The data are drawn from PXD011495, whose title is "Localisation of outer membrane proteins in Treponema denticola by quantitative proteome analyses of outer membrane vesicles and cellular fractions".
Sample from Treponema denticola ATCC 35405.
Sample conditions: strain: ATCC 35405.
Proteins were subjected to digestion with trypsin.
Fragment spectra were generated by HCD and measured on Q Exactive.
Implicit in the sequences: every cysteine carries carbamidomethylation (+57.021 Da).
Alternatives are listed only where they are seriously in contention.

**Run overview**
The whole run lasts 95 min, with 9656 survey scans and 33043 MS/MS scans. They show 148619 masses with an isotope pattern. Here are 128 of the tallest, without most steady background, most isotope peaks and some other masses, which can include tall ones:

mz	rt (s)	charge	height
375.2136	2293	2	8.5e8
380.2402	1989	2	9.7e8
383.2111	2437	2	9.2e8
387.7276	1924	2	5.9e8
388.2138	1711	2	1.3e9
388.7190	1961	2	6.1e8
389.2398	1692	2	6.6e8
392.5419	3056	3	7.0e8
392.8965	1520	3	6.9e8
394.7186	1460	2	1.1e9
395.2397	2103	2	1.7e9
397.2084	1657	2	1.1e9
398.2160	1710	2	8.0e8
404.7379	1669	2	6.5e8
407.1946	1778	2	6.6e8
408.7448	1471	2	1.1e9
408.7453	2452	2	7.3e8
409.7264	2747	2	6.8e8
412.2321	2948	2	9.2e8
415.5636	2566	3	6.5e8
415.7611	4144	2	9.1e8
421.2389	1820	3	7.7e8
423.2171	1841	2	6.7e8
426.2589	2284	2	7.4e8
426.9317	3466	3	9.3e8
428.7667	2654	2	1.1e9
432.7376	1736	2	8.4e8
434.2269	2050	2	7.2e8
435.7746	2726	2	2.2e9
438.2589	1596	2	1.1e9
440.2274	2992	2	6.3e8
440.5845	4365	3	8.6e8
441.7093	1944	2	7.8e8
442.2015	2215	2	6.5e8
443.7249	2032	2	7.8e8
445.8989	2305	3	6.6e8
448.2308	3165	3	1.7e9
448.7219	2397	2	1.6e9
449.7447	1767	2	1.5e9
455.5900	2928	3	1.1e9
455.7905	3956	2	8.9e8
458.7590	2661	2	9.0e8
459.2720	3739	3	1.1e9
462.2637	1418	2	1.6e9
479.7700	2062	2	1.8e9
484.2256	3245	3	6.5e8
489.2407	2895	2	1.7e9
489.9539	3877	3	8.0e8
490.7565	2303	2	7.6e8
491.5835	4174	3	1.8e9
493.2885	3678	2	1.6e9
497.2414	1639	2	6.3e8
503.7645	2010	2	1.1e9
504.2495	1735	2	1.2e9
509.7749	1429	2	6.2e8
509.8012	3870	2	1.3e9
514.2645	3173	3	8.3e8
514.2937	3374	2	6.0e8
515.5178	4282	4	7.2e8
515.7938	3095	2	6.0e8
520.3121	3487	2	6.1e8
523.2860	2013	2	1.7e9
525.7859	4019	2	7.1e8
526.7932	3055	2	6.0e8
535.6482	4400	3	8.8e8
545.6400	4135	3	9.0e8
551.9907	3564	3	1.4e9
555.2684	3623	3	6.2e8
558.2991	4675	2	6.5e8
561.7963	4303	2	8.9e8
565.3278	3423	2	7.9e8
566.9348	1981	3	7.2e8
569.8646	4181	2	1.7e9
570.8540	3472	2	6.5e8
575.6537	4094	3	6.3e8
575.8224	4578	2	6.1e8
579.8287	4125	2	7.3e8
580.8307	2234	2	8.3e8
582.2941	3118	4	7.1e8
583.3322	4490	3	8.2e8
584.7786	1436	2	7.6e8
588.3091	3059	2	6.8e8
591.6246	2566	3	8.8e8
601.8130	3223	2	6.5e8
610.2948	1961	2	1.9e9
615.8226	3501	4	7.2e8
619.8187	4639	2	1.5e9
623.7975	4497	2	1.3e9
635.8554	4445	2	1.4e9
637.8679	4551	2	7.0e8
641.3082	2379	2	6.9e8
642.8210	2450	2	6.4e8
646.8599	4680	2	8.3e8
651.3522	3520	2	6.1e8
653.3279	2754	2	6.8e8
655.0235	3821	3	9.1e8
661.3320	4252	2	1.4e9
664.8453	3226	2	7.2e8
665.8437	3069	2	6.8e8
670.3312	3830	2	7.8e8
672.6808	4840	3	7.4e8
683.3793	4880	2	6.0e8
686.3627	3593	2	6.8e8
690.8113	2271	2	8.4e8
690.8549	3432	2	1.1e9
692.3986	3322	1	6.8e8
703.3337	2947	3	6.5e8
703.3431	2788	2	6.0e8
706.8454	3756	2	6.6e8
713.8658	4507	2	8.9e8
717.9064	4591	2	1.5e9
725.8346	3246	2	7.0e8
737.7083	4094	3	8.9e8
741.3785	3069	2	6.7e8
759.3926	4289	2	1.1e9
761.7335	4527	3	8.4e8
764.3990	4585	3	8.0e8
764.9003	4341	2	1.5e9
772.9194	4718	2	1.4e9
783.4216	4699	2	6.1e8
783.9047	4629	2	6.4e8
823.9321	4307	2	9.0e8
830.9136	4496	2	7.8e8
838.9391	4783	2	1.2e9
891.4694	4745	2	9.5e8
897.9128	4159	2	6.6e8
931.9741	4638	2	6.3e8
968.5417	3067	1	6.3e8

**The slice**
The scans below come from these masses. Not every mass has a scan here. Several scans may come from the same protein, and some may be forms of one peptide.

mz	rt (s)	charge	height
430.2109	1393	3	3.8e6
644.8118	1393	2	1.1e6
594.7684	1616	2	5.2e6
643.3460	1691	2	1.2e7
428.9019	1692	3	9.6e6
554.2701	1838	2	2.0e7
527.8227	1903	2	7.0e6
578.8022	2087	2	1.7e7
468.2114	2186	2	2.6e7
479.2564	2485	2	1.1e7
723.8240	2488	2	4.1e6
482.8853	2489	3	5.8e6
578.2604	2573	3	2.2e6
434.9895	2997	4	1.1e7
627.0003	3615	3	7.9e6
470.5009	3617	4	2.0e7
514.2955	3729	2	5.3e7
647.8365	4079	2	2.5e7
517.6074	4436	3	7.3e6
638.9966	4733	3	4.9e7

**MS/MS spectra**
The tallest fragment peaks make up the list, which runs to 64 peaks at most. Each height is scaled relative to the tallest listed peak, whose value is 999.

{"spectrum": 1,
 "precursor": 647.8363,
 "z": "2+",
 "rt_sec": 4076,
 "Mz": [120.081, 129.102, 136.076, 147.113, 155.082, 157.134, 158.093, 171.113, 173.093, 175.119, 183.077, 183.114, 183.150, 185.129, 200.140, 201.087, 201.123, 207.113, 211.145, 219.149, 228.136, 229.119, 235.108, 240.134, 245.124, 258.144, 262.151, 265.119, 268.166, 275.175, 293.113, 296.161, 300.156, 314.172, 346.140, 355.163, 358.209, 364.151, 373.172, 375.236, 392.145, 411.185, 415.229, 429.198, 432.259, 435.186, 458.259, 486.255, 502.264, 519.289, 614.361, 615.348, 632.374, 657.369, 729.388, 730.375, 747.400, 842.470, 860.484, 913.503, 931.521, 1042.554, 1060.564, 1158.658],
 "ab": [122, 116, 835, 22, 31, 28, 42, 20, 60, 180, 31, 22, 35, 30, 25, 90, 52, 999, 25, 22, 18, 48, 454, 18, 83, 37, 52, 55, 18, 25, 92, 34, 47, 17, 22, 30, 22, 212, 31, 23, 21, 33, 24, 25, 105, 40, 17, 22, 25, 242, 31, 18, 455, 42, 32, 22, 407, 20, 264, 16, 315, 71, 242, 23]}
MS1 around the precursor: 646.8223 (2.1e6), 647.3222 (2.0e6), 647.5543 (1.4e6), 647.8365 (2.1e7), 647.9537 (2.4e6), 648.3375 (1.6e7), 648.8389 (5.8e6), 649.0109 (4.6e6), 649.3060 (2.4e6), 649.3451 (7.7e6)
Shortlist:
* AYEALDLSGLSR | very strong
What each peak is: imm. Y (136.076) | int(AL-CO) (157.134) | y1-NH3 (158.093) | int(GL) (171.113) | int(EA-CO) (173.093) | y1 (175.119) | int(EA-H2O) (183.077) | int(LS-H2O) (183.114) | int(AL) (185.129) | int(EA) (201.087) | int(LS) (201.123) | a2 (207.113) | int(LD) (229.119) | b2 (235.108) | int(LSG-H2O) (240.134) | y2-NH3 (245.124) | int(LSG) (258.144) | y2 (262.151) | int(YE-CO) (265.119) | int(YE) (293.113) | int(EAL-H2O) (296.161) | int(ALD) (300.156) | int(EAL) (314.172) | b3-H2O (346.140) | y3-NH3 (358.209) | b3 (364.151) | int(DLSG) (373.172) | y3 (375.236) | y4-NH3 (415.229) | int(EALD) (429.198) | y4 (432.259) | b4 (435.186) | y5-NH3 (502.264) | y5 (519.289) | y6-H2O (614.361) | y6-NH3 (615.348) | y6 (632.374) | y7-H2O (729.388) | y7-NH3 (730.375) | y7 (747.400) | y8-H2O (842.470) | y8 (860.484) | y9-H2O (913.503) | y9 (931.521) | y10-H2O (1042.554) | y10 (1060.564)

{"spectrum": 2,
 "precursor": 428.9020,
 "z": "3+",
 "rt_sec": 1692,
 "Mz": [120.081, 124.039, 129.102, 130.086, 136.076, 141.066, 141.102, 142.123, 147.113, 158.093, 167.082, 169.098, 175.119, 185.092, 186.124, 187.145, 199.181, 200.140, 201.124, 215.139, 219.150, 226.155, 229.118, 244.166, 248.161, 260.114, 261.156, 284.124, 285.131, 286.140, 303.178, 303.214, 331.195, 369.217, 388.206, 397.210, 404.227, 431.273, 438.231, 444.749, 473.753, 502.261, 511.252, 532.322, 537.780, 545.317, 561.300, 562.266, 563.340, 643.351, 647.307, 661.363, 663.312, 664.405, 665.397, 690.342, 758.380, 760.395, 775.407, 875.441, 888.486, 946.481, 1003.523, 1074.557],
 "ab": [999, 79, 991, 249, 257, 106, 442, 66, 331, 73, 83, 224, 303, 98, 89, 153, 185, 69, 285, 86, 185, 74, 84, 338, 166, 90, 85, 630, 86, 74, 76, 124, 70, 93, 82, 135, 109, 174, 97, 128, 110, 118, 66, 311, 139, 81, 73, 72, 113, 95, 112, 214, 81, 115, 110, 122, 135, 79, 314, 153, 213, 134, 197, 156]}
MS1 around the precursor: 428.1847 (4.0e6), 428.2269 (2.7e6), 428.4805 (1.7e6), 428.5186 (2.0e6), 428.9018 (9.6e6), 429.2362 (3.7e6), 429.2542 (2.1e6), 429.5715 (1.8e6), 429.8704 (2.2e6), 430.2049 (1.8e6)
Shortlist:
* IPADLNETQRK | very strong
What each peak is: y1-H2O (129.102) | y1-NH3 (130.086) | y1 (147.113) | int(PAD) (284.124) | y2 (303.214) | y6^2+ (388.206) | b4 (397.210) | y3 (431.273) | y7^2+ (444.749) | y8^2+ (502.261) | int(PADLN) (511.252) | y4 (532.322) | y9^2+ (537.780) | y5-H2O (643.351) | y5 (661.363) | y6-NH3 (758.380) | y6 (775.407) | y7 (888.486) | y8 (1003.523) | y9 (1074.557)

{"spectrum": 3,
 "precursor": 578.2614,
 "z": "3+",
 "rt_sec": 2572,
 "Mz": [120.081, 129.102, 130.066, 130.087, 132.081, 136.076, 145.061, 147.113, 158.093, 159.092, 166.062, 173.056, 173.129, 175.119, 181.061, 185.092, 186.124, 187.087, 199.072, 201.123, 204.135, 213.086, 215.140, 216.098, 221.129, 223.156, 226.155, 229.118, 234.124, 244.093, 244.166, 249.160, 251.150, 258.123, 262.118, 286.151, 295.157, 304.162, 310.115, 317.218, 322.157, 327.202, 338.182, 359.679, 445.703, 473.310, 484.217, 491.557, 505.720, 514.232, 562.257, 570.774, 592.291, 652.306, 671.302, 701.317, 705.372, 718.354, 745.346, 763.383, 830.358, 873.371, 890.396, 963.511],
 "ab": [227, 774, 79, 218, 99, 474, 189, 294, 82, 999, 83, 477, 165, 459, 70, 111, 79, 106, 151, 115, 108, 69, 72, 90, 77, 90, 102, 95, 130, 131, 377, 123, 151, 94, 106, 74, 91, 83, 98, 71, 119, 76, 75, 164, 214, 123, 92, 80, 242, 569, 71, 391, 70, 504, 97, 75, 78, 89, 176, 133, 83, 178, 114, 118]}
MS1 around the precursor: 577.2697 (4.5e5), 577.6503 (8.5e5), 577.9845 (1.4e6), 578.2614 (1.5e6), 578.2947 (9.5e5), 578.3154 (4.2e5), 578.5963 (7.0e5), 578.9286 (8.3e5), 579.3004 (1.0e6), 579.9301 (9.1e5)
Shortlist:
* N(deam)GAWYLHGDEERER | very strong
What each peak is: imm. Y (136.076) | a2 (145.061) | y1-NH3 (158.093) | imm. W (159.092) | b2 (173.056) | y1 (175.119) | a3 (216.098) | int(LH-CO) (223.156) | b3 (244.093) | int(LH) (251.150) | int(AW) (258.123) | y2-H2O (286.151) | y4^2+ (295.157) | y2 (304.162) | int(HGD) (310.115) | y5^2+ (359.679) | y7^2+ (445.703) | y8-NH3^2+ (505.720) | y8^2+ (514.232) | y9-NH3^2+ (562.257) | y9^2+ (570.774) | y10^2+ (652.306) | y5-NH3 (701.317) | y5 (718.354) | y11^2+ (745.346) | y7-NH3 (873.371) | y7 (890.396)

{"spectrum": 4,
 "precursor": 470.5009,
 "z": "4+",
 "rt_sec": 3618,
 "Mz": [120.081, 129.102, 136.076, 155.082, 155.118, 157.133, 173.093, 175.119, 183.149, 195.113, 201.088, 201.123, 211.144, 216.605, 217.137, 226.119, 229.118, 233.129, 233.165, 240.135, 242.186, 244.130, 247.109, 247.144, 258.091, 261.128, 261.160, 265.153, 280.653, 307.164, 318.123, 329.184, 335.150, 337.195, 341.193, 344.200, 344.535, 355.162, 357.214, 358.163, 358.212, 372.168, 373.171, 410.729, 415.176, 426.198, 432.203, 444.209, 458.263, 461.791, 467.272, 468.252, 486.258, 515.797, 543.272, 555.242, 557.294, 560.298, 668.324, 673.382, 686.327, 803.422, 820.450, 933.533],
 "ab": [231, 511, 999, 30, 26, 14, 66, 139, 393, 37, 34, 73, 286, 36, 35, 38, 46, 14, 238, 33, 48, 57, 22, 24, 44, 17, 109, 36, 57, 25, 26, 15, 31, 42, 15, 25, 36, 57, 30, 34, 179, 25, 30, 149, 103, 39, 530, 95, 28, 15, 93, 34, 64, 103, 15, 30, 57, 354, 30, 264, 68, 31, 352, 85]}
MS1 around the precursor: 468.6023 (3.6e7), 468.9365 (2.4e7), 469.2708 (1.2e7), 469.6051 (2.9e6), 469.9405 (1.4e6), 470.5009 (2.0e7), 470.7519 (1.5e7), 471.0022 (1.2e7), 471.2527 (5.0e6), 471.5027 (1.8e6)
Shortlist:
* AEKDLEYPLFIKPCR | very strong
What each peak is: imm. F (120.081) | imm. Y (136.076) | a2 (173.093) | y1 (175.119) | int(PL-CO) (183.149) | b2 (201.088) | int(DL-CO) (201.123) | int(PL) (211.144) | y3^2+ (216.605) | int(DL) (229.118) | int(LF-CO) (233.165) | int(IK) (242.186) | int(KD) (244.130) | int(PC) (258.091) | int(LF) (261.160) | y4^2+ (280.653) | y2-NH3 (318.123) | b3 (329.184) | y2 (335.150) | y5^2+ (337.195) | y8^3+ (344.200) | int(EKD-H2O) (355.162) | int(KDL) (357.214) | int(DLE) (358.163) | int(PLF) (358.212) | int(EKD) (373.171) | y6^2+ (410.729) | y3-NH3 (415.176) | b4-H2O (426.198) | y3 (432.203) | b4 (444.209) | y7^2+ (467.272) | int(EKDL) (486.258) | y8^2+ (515.797) | y4-NH3 (543.272) | b5 (557.294) | y4 (560.298) | b6-H2O (668.324) | y5 (673.382) | y6-NH3 (803.422) | y6 (820.450) | y7 (933.533)

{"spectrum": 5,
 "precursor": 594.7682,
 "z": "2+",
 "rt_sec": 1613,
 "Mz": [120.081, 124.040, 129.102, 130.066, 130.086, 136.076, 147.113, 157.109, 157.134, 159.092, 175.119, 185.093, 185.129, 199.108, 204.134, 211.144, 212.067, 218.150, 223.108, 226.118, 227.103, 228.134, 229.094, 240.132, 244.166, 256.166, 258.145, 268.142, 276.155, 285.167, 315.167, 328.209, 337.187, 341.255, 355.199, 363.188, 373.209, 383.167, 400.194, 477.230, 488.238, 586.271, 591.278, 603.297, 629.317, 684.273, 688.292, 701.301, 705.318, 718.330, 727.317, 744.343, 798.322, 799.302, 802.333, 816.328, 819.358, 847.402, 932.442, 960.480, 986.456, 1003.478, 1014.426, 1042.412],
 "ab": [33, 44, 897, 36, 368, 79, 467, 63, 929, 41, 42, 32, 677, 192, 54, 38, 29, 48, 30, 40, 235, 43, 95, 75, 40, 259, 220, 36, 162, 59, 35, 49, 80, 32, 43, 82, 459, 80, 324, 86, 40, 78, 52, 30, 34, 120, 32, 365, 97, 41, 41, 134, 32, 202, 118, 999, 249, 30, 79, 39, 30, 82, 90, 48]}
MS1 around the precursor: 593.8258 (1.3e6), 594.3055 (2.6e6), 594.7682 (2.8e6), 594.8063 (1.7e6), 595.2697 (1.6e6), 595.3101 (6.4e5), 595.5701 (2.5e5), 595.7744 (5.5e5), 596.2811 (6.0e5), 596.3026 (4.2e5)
Shortlist:
* RQDWDDPEK | very strong
What each peak is: y1-H2O (129.102) | y1-NH3 (130.086) | y1 (147.113) | imm. W (159.092) | int(PE-CO) (199.108) | int(PE) (227.103) | y2-H2O (258.145) | b2-NH3 (268.142) | y2 (276.155) | b2 (285.167) | y3-H2O (355.199) | y3 (373.209) | b3-NH3 (383.167) | b3 (400.194) | y4 (488.238) | b4 (586.271) | b5-NH3 (684.273) | b5 (701.301) | b6-H2O (798.322) | b6-NH3 (799.302) | b6 (816.328) | y8-H2O (1014.426)
Probably co-isolated: ALAINNNNSEK/2 at m/z 594.30, with b2 (185.129) | b3 (256.166) | y3 (363.188) | y4 (477.230) | y5 (591.278) | y6 (705.318) | y7 (819.358) | y8 (932.442) | y9 (1003.478)

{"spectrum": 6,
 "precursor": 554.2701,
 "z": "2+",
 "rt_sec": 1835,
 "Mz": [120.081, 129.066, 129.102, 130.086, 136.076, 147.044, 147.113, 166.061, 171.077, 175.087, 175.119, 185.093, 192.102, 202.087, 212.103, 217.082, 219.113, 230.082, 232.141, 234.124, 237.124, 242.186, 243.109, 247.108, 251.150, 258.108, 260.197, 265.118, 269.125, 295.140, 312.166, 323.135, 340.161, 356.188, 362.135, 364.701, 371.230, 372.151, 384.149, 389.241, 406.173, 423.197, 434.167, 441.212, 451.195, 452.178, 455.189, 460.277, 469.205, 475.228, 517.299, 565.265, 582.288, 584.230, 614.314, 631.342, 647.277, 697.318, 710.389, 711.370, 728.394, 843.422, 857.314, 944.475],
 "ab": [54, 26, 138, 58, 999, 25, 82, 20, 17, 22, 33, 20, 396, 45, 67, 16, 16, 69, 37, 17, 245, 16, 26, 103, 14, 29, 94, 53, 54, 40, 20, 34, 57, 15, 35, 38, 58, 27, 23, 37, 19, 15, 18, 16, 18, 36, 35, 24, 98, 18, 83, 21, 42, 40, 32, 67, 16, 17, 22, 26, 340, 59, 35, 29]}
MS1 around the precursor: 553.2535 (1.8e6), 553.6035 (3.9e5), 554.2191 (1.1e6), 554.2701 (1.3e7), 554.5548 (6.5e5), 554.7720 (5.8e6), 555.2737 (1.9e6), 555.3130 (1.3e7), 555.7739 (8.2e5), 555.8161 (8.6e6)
Shortlist:
* YTDPNGAELK | very strong
What each peak is: int(GA) (129.066) | y1-H2O (129.102) | y1-NH3 (130.086) | imm. Y (136.076) | y1 (147.113) | int(PN) (212.103) | int(TD) (217.082) | a2 (237.124) | y2-H2O (242.186) | int(NGA) (243.109) | b2-H2O (247.108) | int(GAE) (258.108) | y2 (260.197) | b2 (265.118) | int(PNG) (269.125) | int(PNGA) (340.161) | y7-NH3^2+ (356.188) | b3-H2O (362.135) | y7^2+ (364.701) | y3-H2O (371.230) | int(NGAE) (372.151) | int(DPNG) (384.149) | y3 (389.241) | y4 (460.277) | int(PNGAE) (469.205) | y5 (517.299) | int(PNGAEL) (582.288) | y6-NH3 (614.314) | y6 (631.342) | y7-H2O (710.389) | y7-NH3 (711.370) | y7 (728.394) | y8 (843.422) | y9 (944.475)

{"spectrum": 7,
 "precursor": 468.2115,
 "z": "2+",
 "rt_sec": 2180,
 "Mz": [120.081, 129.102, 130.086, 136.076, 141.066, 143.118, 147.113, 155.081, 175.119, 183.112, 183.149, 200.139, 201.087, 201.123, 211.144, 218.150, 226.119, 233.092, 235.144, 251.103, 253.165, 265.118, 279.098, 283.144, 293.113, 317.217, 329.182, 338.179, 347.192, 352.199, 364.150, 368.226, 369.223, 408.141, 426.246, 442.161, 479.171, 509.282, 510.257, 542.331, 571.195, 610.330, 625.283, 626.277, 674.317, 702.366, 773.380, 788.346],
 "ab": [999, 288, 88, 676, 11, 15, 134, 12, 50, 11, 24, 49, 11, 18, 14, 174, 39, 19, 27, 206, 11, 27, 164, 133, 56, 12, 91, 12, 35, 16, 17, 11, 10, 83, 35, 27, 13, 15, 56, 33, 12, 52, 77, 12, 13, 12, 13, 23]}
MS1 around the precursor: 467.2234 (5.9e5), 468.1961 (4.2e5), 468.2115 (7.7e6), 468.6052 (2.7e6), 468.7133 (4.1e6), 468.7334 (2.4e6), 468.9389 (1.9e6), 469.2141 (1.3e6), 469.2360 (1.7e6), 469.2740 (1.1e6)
Shortlist:
* FYDYEAK | very strong
What each peak is: imm. F (120.081) | y1-H2O (129.102) | y1-NH3 (130.086) | imm. Y (136.076) | y1 (147.113) | y2-H2O (200.139) | int(EA) (201.087) | y2-NH3 (201.123) | y2 (218.150) | int(YD-CO) (251.103) | int(YE-CO) (265.118) | int(YD) (279.098) | a2 (283.144) | int(YE) (293.113) | y3-H2O (329.182) | y3 (347.192) | int(YEA) (364.150) | int(DYE) (408.141) | int(YDY) (442.161) | y4 (510.257) | y5 (625.283) | y6 (788.346)

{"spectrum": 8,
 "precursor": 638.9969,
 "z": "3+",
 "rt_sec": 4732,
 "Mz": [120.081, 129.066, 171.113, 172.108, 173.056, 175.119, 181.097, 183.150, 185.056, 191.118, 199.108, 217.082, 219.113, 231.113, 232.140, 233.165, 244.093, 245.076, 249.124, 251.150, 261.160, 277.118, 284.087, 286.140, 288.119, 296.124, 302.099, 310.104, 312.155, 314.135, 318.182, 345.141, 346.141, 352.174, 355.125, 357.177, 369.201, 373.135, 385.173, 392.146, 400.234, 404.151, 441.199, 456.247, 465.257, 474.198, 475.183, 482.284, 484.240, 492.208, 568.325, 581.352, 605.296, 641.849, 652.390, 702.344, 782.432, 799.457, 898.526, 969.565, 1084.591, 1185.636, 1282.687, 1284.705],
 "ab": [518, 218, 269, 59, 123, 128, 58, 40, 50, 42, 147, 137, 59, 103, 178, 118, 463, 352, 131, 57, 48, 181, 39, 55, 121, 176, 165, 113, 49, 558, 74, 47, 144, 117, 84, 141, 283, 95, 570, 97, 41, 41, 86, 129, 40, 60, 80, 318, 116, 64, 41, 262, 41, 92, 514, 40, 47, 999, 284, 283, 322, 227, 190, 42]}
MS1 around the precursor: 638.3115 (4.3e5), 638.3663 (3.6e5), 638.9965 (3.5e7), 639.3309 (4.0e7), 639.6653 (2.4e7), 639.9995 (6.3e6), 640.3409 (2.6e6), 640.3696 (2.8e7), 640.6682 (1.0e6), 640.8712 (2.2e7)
Shortlist:
* AGDEFLPTDAVFAVLHGR | very strong
What each peak is: imm. F (120.081) | b2 (129.066) | int(AV) (171.113) | int(GD) (173.056) | y1 (175.119) | int(PT-H2O) (181.097) | int(FA-CO) (191.118) | int(PT) (199.108) | int(TD) (217.082) | int(FA) (219.113) | y2 (232.140) | int(FL-CO) (233.165) | b3 (244.093) | int(DE) (245.076) | int(EF-CO) (249.124) | int(LH) (251.150) | int(FL) (261.160) | int(EF) (277.118) | int(GDE-H2O) (284.087) | int(DAV) (286.140) | int(TDA) (288.119) | int(PTD-H2O) (296.124) | int(GDE) (302.099) | int(PTD) (314.135) | y6-NH3^2+ (318.182) | a4 (345.141) | y3-NH3 (352.174) | b4-H2O (355.125) | y3 (369.201) | b4 (373.135) | int(PTDA) (385.173) | int(DEF) (392.146) | y7^2+ (400.234) | y4-NH3 (465.257) | y4 (482.284) | int(PTDAV) (484.240) | y5 (581.352) | y12^2+ (641.849) | y6 (652.390) | y7-NH3 (782.432) | y7 (799.457) | y8 (898.526) | y9 (969.565) | y10 (1084.591) | y11 (1185.636) | y12 (1282.687)

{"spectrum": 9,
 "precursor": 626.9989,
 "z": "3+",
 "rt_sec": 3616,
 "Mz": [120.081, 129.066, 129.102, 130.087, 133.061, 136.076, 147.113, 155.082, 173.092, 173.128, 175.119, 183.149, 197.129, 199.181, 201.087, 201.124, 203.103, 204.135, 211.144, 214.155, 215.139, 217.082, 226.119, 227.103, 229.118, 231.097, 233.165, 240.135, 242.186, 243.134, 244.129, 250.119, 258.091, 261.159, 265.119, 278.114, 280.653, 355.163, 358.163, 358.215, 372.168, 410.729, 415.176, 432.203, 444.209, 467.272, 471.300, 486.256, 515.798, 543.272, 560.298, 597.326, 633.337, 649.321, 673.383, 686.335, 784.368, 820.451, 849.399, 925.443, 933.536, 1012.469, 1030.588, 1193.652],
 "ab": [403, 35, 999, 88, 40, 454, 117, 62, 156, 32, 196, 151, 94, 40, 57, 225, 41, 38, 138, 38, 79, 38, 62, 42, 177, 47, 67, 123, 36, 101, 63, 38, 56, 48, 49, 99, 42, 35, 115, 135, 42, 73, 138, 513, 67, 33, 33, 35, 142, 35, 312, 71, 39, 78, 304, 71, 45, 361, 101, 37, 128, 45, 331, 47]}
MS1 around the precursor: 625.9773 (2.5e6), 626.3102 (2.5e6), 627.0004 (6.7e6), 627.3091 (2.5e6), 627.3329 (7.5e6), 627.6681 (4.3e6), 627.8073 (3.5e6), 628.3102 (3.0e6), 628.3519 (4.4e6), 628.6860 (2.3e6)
Same neutral mass as scan 4, at another charge and at about the same time. The peaks in common include scan 4's y4, y4^2+, y5, y6, y6^2+, y7, y7^2+ and y8^2+.
Shortlist:
* AEKDLEYPLFIKPCR | very strong
What each peak is: imm. F (120.081) | imm. Y (136.076) | a2 (173.092) | y1 (175.119) | int(PL-CO) (183.149) | b2 (201.087) | int(DL-CO) (201.124) | int(PL) (211.144) | int(LE-CO) (215.139) | int(DL) (229.118) | int(LF-CO) (233.165) | int(IK) (242.186) | int(LE) (243.134) | int(KD) (244.129) | int(PC) (258.091) | int(LF) (261.159) | y4^2+ (280.653) | int(DLE) (358.163) | int(PLF) (358.215) | y6^2+ (410.729) | y3-NH3 (415.176) | y3 (432.203) | b4 (444.209) | y7^2+ (467.272) | int(PLFI) (471.300) | int(EKDL) (486.256) | y8^2+ (515.798) | y4-NH3 (543.272) | y4 (560.298) | y9^2+ (597.326) | y5 (673.383) | b6 (686.335) | y6 (820.451) | b7 (849.399) | y7 (933.536) | y8 (1030.588) | y9 (1193.652)

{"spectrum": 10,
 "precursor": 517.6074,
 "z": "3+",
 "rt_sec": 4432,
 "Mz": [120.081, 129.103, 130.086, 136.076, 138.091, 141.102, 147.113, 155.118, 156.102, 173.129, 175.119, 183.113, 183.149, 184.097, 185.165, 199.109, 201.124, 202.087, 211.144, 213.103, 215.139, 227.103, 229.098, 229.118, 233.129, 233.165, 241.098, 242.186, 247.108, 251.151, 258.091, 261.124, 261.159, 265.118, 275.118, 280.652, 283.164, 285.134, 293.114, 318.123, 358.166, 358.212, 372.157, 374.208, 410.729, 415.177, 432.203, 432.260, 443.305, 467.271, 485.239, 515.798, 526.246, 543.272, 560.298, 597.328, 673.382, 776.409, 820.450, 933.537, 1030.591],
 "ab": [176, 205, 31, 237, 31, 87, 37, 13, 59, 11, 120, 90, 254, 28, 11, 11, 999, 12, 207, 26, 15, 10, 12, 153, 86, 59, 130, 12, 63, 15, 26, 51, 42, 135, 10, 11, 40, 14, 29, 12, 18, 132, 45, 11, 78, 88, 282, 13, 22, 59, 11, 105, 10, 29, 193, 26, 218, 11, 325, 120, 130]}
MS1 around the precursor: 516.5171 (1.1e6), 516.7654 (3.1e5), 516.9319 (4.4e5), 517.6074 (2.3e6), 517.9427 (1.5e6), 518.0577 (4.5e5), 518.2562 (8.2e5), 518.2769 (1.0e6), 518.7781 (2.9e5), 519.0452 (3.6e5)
Relative to scan 4, the neutral mass is about 328.17 Da lighter. Shared peaks include that scan's y4, y4^2+, y5, y6, y6^2+, y7, y7^2+ and y8^2+. Shifted by that mass: scan 4's b5 to 229.118 (b2 here).
Shortlist:
* DLEYPLFIKPCR | very strong
What each peak is: imm. F (120.081) | imm. Y (136.076) | y1 (175.119) | int(PL-CO) (183.149) | a2 (201.124) | int(PL) (211.144) | b2 (229.118) | int(YP-CO) (233.129) | int(LF-CO) (233.165) | int(IK) (242.186) | int(PC) (258.091) | int(YP) (261.124) | int(LF) (261.159) | int(EY-CO) (265.118) | y4^2+ (280.652) | int(EY) (293.114) | y2-NH3 (318.123) | int(PLF) (358.212) | int(YPL) (374.208) | y6^2+ (410.729) | y3-NH3 (415.177) | y3 (432.203) | y7^2+ (467.271) | y8^2+ (515.798) | y4-NH3 (543.272) | y4 (560.298) | y9^2+ (597.328) | y5 (673.382) | y6 (820.450) | y7 (933.537) | y8 (1030.591)

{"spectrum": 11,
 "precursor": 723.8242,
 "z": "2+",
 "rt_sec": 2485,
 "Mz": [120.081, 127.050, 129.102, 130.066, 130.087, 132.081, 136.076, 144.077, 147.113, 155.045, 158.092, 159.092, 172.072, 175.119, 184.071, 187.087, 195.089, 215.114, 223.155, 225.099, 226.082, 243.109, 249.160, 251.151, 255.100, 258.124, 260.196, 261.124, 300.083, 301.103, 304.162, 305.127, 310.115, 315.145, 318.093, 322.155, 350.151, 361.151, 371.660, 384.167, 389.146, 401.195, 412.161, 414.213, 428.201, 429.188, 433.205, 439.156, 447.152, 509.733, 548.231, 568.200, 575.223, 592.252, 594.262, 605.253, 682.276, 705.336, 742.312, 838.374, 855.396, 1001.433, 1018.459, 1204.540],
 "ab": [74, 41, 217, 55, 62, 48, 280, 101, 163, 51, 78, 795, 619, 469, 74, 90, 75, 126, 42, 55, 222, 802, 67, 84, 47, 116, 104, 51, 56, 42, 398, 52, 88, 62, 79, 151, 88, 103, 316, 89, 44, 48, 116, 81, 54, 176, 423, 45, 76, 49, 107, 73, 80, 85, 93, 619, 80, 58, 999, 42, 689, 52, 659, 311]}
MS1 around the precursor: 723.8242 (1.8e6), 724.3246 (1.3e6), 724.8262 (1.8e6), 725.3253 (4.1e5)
Shortlist:
* NGAWYLHGDEER | very strong
What each peak is: imm. Y (136.076) | a2 (144.077) | b2-NH3 (155.045) | y1-NH3 (158.092) | imm. W (159.092) | b2 (172.072) | y1 (175.119) | int(HG) (195.089) | a3 (215.114) | int(LH-CO) (223.155) | b3-H2O (225.099) | b3-NH3 (226.082) | b3 (243.109) | int(LH) (251.151) | int(AW) (258.124) | y2 (304.162) | int(HGD) (310.115) | int(GAW) (315.145) | int(WY-CO) (322.155) | int(WY) (350.151) | y6^2+ (371.660) | a4 (401.195) | b4-NH3 (412.161) | int(YLH) (414.213) | y7^2+ (428.201) | b4 (429.188) | y3 (433.205) | int(HGDE) (439.156) | y8^2+ (509.733) | y4 (548.231) | b5-NH3 (575.223) | b5 (592.252) | y9-NH3^2+ (594.262) | y5 (605.253) | b6 (705.336) | y6 (742.312) | y7-NH3 (838.374) | y7 (855.396) | y8-NH3 (1001.433) | y8 (1018.459) | y9 (1204.540)

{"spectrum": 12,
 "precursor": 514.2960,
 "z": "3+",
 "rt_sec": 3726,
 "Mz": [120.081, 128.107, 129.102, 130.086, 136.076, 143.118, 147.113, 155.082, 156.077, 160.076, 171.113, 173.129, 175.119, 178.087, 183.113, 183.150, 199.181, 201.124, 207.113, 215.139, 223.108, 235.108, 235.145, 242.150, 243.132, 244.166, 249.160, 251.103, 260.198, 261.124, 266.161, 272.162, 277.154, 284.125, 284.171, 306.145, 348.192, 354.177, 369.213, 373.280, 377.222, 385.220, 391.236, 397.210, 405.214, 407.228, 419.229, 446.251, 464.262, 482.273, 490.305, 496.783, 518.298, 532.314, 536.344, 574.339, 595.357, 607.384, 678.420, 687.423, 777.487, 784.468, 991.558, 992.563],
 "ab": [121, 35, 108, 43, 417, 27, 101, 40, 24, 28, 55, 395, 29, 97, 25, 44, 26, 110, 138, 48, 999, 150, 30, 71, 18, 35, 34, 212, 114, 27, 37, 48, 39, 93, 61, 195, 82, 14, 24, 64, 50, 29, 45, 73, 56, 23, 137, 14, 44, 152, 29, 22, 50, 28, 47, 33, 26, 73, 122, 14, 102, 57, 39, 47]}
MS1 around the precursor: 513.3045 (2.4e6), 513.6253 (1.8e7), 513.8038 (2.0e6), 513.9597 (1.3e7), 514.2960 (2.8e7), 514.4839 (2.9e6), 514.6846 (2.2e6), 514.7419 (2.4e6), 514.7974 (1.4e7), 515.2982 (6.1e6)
Shortlist:
* TVAYIPGEIIPTHK at M+2 | very strong
What each peak is: y1-H2O (129.102) | y1-NH3 (130.086) | imm. Y (136.076) | y1 (147.113) | a2 (173.129) | b2-H2O (183.113) | b2 (201.124) | a3 (244.166) | y2-H2O (266.161) | b3 (272.162) | int(PGE) (284.125) | y2 (284.171) | int(AYI) (348.192) | y3 (385.220) | int(IPGE) (397.210) | y4-H2O (464.262) | y4 (482.273) | y5 (595.357) | y9 (991.558) | y9 13C (992.563)

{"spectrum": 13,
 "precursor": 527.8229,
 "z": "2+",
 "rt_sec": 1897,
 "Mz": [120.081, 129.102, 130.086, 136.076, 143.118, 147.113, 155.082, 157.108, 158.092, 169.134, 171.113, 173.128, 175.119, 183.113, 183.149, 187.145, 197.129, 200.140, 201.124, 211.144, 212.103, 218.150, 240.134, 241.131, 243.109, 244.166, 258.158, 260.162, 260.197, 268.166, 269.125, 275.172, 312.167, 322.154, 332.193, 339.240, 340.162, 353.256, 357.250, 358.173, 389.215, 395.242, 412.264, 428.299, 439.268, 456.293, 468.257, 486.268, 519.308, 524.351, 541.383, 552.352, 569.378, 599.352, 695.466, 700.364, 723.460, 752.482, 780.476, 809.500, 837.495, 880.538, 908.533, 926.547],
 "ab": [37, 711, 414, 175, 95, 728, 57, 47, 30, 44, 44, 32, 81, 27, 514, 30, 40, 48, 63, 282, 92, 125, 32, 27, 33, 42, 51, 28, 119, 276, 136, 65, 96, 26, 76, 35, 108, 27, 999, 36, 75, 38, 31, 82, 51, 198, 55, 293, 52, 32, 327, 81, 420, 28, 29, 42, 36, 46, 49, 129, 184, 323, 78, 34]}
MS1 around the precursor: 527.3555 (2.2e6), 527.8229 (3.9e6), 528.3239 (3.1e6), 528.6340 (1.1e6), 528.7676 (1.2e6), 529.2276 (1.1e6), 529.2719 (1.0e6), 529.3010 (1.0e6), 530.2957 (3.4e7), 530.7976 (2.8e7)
Shortlist:
* RVTVIPGGGAK | very strong
What each peak is: y1-H2O (129.102) | y1-NH3 (130.086) | y1 (147.113) | y2-H2O (200.140) | y2-NH3 (201.124) | int(PGG) (212.103) | y2 (218.150) | int(GGGA) (243.109) | int(IPG) (268.166) | int(PGGG) (269.125) | y3 (275.172) | y4 (332.193) | int(PGGGA) (340.162) | y5 (389.215) | a4 (428.299) | b4-NH3 (439.268) | b4 (456.293) | y6 (486.268) | precursor-NH3^2+ (519.308) | a5 (541.383) | b5-NH3 (552.352) | b5 (569.378) | y7 (599.352) | a8 (752.482) | b8 (780.476) | a9 (809.500) | b9 (837.495) | a10 (880.538) | b10 (908.533)

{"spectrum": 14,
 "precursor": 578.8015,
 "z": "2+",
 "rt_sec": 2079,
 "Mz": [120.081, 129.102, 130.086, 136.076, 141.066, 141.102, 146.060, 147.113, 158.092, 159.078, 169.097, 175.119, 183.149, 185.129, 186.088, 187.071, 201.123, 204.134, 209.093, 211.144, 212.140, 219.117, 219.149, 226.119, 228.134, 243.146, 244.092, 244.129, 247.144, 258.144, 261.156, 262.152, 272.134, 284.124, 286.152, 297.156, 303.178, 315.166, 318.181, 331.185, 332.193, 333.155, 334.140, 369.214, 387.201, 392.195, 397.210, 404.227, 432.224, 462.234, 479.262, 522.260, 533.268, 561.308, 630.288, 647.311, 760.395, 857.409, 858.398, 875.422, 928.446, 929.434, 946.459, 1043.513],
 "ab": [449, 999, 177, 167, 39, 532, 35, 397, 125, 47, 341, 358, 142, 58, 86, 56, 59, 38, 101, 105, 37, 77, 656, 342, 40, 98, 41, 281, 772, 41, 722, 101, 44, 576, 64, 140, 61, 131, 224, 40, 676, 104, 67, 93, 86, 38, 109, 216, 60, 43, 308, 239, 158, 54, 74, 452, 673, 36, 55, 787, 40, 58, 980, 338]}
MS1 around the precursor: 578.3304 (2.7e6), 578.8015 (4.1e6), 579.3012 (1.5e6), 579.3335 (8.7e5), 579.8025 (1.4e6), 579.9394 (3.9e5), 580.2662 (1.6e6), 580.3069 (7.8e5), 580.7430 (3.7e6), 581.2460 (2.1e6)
Relative to scan 2, the neutral mass is about 128.10 Da lighter. The peaks in common include that scan's b4. Shifted by that mass: that scan's y2 to 175.119 (y1 here), y3 to 303.178 (y2 here), y4 to 404.227 (y3 here), y5 to 533.268 (y4 here), y6 to 647.311 (y5 here).
Shortlist:
* IPADLNETQR | very strong
What each peak is: y1-NH3 (158.092) | y1 (175.119) | a2 (183.149) | b2 (211.144) | int(PAD) (284.124) | y2-NH3 (286.152) | y2 (303.178) | a4 (369.214) | y3-NH3 (387.201) | b4 (397.210) | y3 (404.227) | y9^2+ (522.260) | y4 (533.268) | y5-NH3 (630.288) | y5 (647.311) | y6 (760.395) | y7-H2O (857.409) | y7-NH3 (858.398) | y7 (875.422) | y8-H2O (928.446) | y8-NH3 (929.434) | y8 (946.459) | y9 (1043.513)

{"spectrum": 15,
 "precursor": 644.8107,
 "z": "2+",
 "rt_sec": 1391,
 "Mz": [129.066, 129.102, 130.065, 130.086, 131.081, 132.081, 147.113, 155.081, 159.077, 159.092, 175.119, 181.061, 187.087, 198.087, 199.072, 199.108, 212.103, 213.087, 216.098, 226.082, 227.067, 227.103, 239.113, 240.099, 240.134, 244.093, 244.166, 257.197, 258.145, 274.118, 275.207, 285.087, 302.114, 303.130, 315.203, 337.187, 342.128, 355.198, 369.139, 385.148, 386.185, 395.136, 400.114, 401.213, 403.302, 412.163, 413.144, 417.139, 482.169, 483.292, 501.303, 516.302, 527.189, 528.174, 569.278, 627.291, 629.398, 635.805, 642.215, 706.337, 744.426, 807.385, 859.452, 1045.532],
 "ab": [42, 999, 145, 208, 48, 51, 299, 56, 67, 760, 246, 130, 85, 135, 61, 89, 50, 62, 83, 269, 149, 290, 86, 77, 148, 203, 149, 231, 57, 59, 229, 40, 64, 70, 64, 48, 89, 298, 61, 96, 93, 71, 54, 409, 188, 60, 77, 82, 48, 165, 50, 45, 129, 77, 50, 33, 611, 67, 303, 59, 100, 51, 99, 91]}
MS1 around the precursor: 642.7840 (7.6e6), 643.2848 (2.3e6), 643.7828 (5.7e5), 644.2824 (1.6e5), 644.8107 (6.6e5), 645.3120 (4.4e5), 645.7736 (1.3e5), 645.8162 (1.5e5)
Shortlist:
* QDWDDPEKKK | very strong
What each peak is: y1-H2O (129.102) | y1-NH3 (130.086) | y1 (147.113) | imm. W (159.092) | int(PE-CO) (199.108) | int(DP) (213.087) | a2 (216.098) | b2-H2O (226.082) | b2-NH3 (227.067) | int(PE) (227.103) | int(EK-H2O) (240.134) | b2 (244.093) | y2-H2O (257.197) | int(EK) (258.145) | int(DW-CO) (274.118) | y2 (275.207) | int(DW) (302.114) | y5^2+ (315.203) | int(PEK-H2O) (337.187) | int(DPE) (342.128) | int(PEK) (355.198) | y3 (403.302) | b3-H2O (412.163) | b3-NH3 (413.144) | int(DWD) (417.139) | int(PEKK) (483.292) | b4-H2O (527.189) | b4-NH3 (528.174) | y5 (629.398) | precursor-H2O^2+ (635.805) | b5-H2O (642.215) | y6 (744.426) | y7 (859.452) | y8 (1045.532)

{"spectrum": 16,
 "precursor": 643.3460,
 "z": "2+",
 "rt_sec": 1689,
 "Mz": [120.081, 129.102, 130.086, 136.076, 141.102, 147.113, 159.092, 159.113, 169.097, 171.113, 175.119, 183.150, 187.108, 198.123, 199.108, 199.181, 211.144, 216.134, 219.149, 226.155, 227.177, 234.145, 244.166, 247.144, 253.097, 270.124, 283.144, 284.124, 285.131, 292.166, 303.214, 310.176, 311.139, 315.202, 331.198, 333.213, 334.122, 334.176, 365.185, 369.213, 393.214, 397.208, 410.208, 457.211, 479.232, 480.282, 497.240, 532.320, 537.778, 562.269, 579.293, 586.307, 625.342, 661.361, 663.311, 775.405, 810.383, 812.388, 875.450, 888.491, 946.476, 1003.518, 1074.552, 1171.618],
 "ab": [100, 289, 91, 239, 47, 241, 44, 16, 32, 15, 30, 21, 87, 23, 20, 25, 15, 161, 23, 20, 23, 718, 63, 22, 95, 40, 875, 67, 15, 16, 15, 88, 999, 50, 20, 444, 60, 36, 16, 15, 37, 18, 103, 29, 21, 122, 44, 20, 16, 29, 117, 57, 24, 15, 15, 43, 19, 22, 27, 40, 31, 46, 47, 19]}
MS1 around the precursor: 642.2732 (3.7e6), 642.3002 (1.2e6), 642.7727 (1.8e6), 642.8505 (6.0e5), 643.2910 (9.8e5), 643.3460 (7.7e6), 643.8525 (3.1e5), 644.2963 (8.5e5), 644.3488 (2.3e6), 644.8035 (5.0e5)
Shortlist:
* IPADLNETQRK at M+1 | strong
What each peak is: y1-H2O (129.102) | y1-NH3 (130.086) | y1 (147.113) | a2 (183.150) | b2 (211.144) | y2 (303.214) | a4 (369.213) | b4 (397.208) | y4 (532.320) | y9^2+ (537.778) | y10^2+ (586.307) | y5 (661.361) | y6 (775.405) | y7 (888.491) | y8 (1003.518) | y9 (1074.552)

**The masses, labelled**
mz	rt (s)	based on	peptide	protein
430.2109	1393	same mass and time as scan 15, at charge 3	QDWDDPEKKK	ddl
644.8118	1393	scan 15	QDWDDPEKKK	ddl
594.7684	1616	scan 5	RQDWDDPEK	ddl
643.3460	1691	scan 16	IPADLNETQRK at M+1	ddl
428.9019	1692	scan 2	IPADLNETQRK	ddl
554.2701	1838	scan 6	YTDPNGAELK	ddl
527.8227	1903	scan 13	RVTVIPGGGAK	ddl
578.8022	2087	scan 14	IPADLNETQR	ddl
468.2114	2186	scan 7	FYDYEAK	ddl
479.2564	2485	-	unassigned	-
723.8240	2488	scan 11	NGAWYLHGDEER	ddl
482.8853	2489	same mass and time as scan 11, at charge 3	NGAWYLHGDEER	ddl
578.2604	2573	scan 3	N(deam)GAWYLHGDEERER	ddl
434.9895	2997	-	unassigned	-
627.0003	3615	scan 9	AEKDLEYPLFIKPCR	ddl
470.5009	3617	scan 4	AEKDLEYPLFIKPCR	ddl
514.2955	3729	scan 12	TVAYIPGEIIPTHK at M+2	ddl
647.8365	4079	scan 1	AYEALDLSGLSR	ddl
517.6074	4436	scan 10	DLEYPLFIKPCR	ddl
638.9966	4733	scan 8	AGDEFLPTDAVFAVLHGR	ddl

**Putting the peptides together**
- Scans 1, 2, 3, 4, 5, 6, 7, 8, 9, 10, 11, 12, 13, 14, 15 and 16: 14 peptides of D-alanine--D-alanine ligase (ddl, Q73JN2). These scans cover residues 42-55, 73-83, 88-105, 159-169, 175-189, 240-281 and 290-301 of its 368 residues.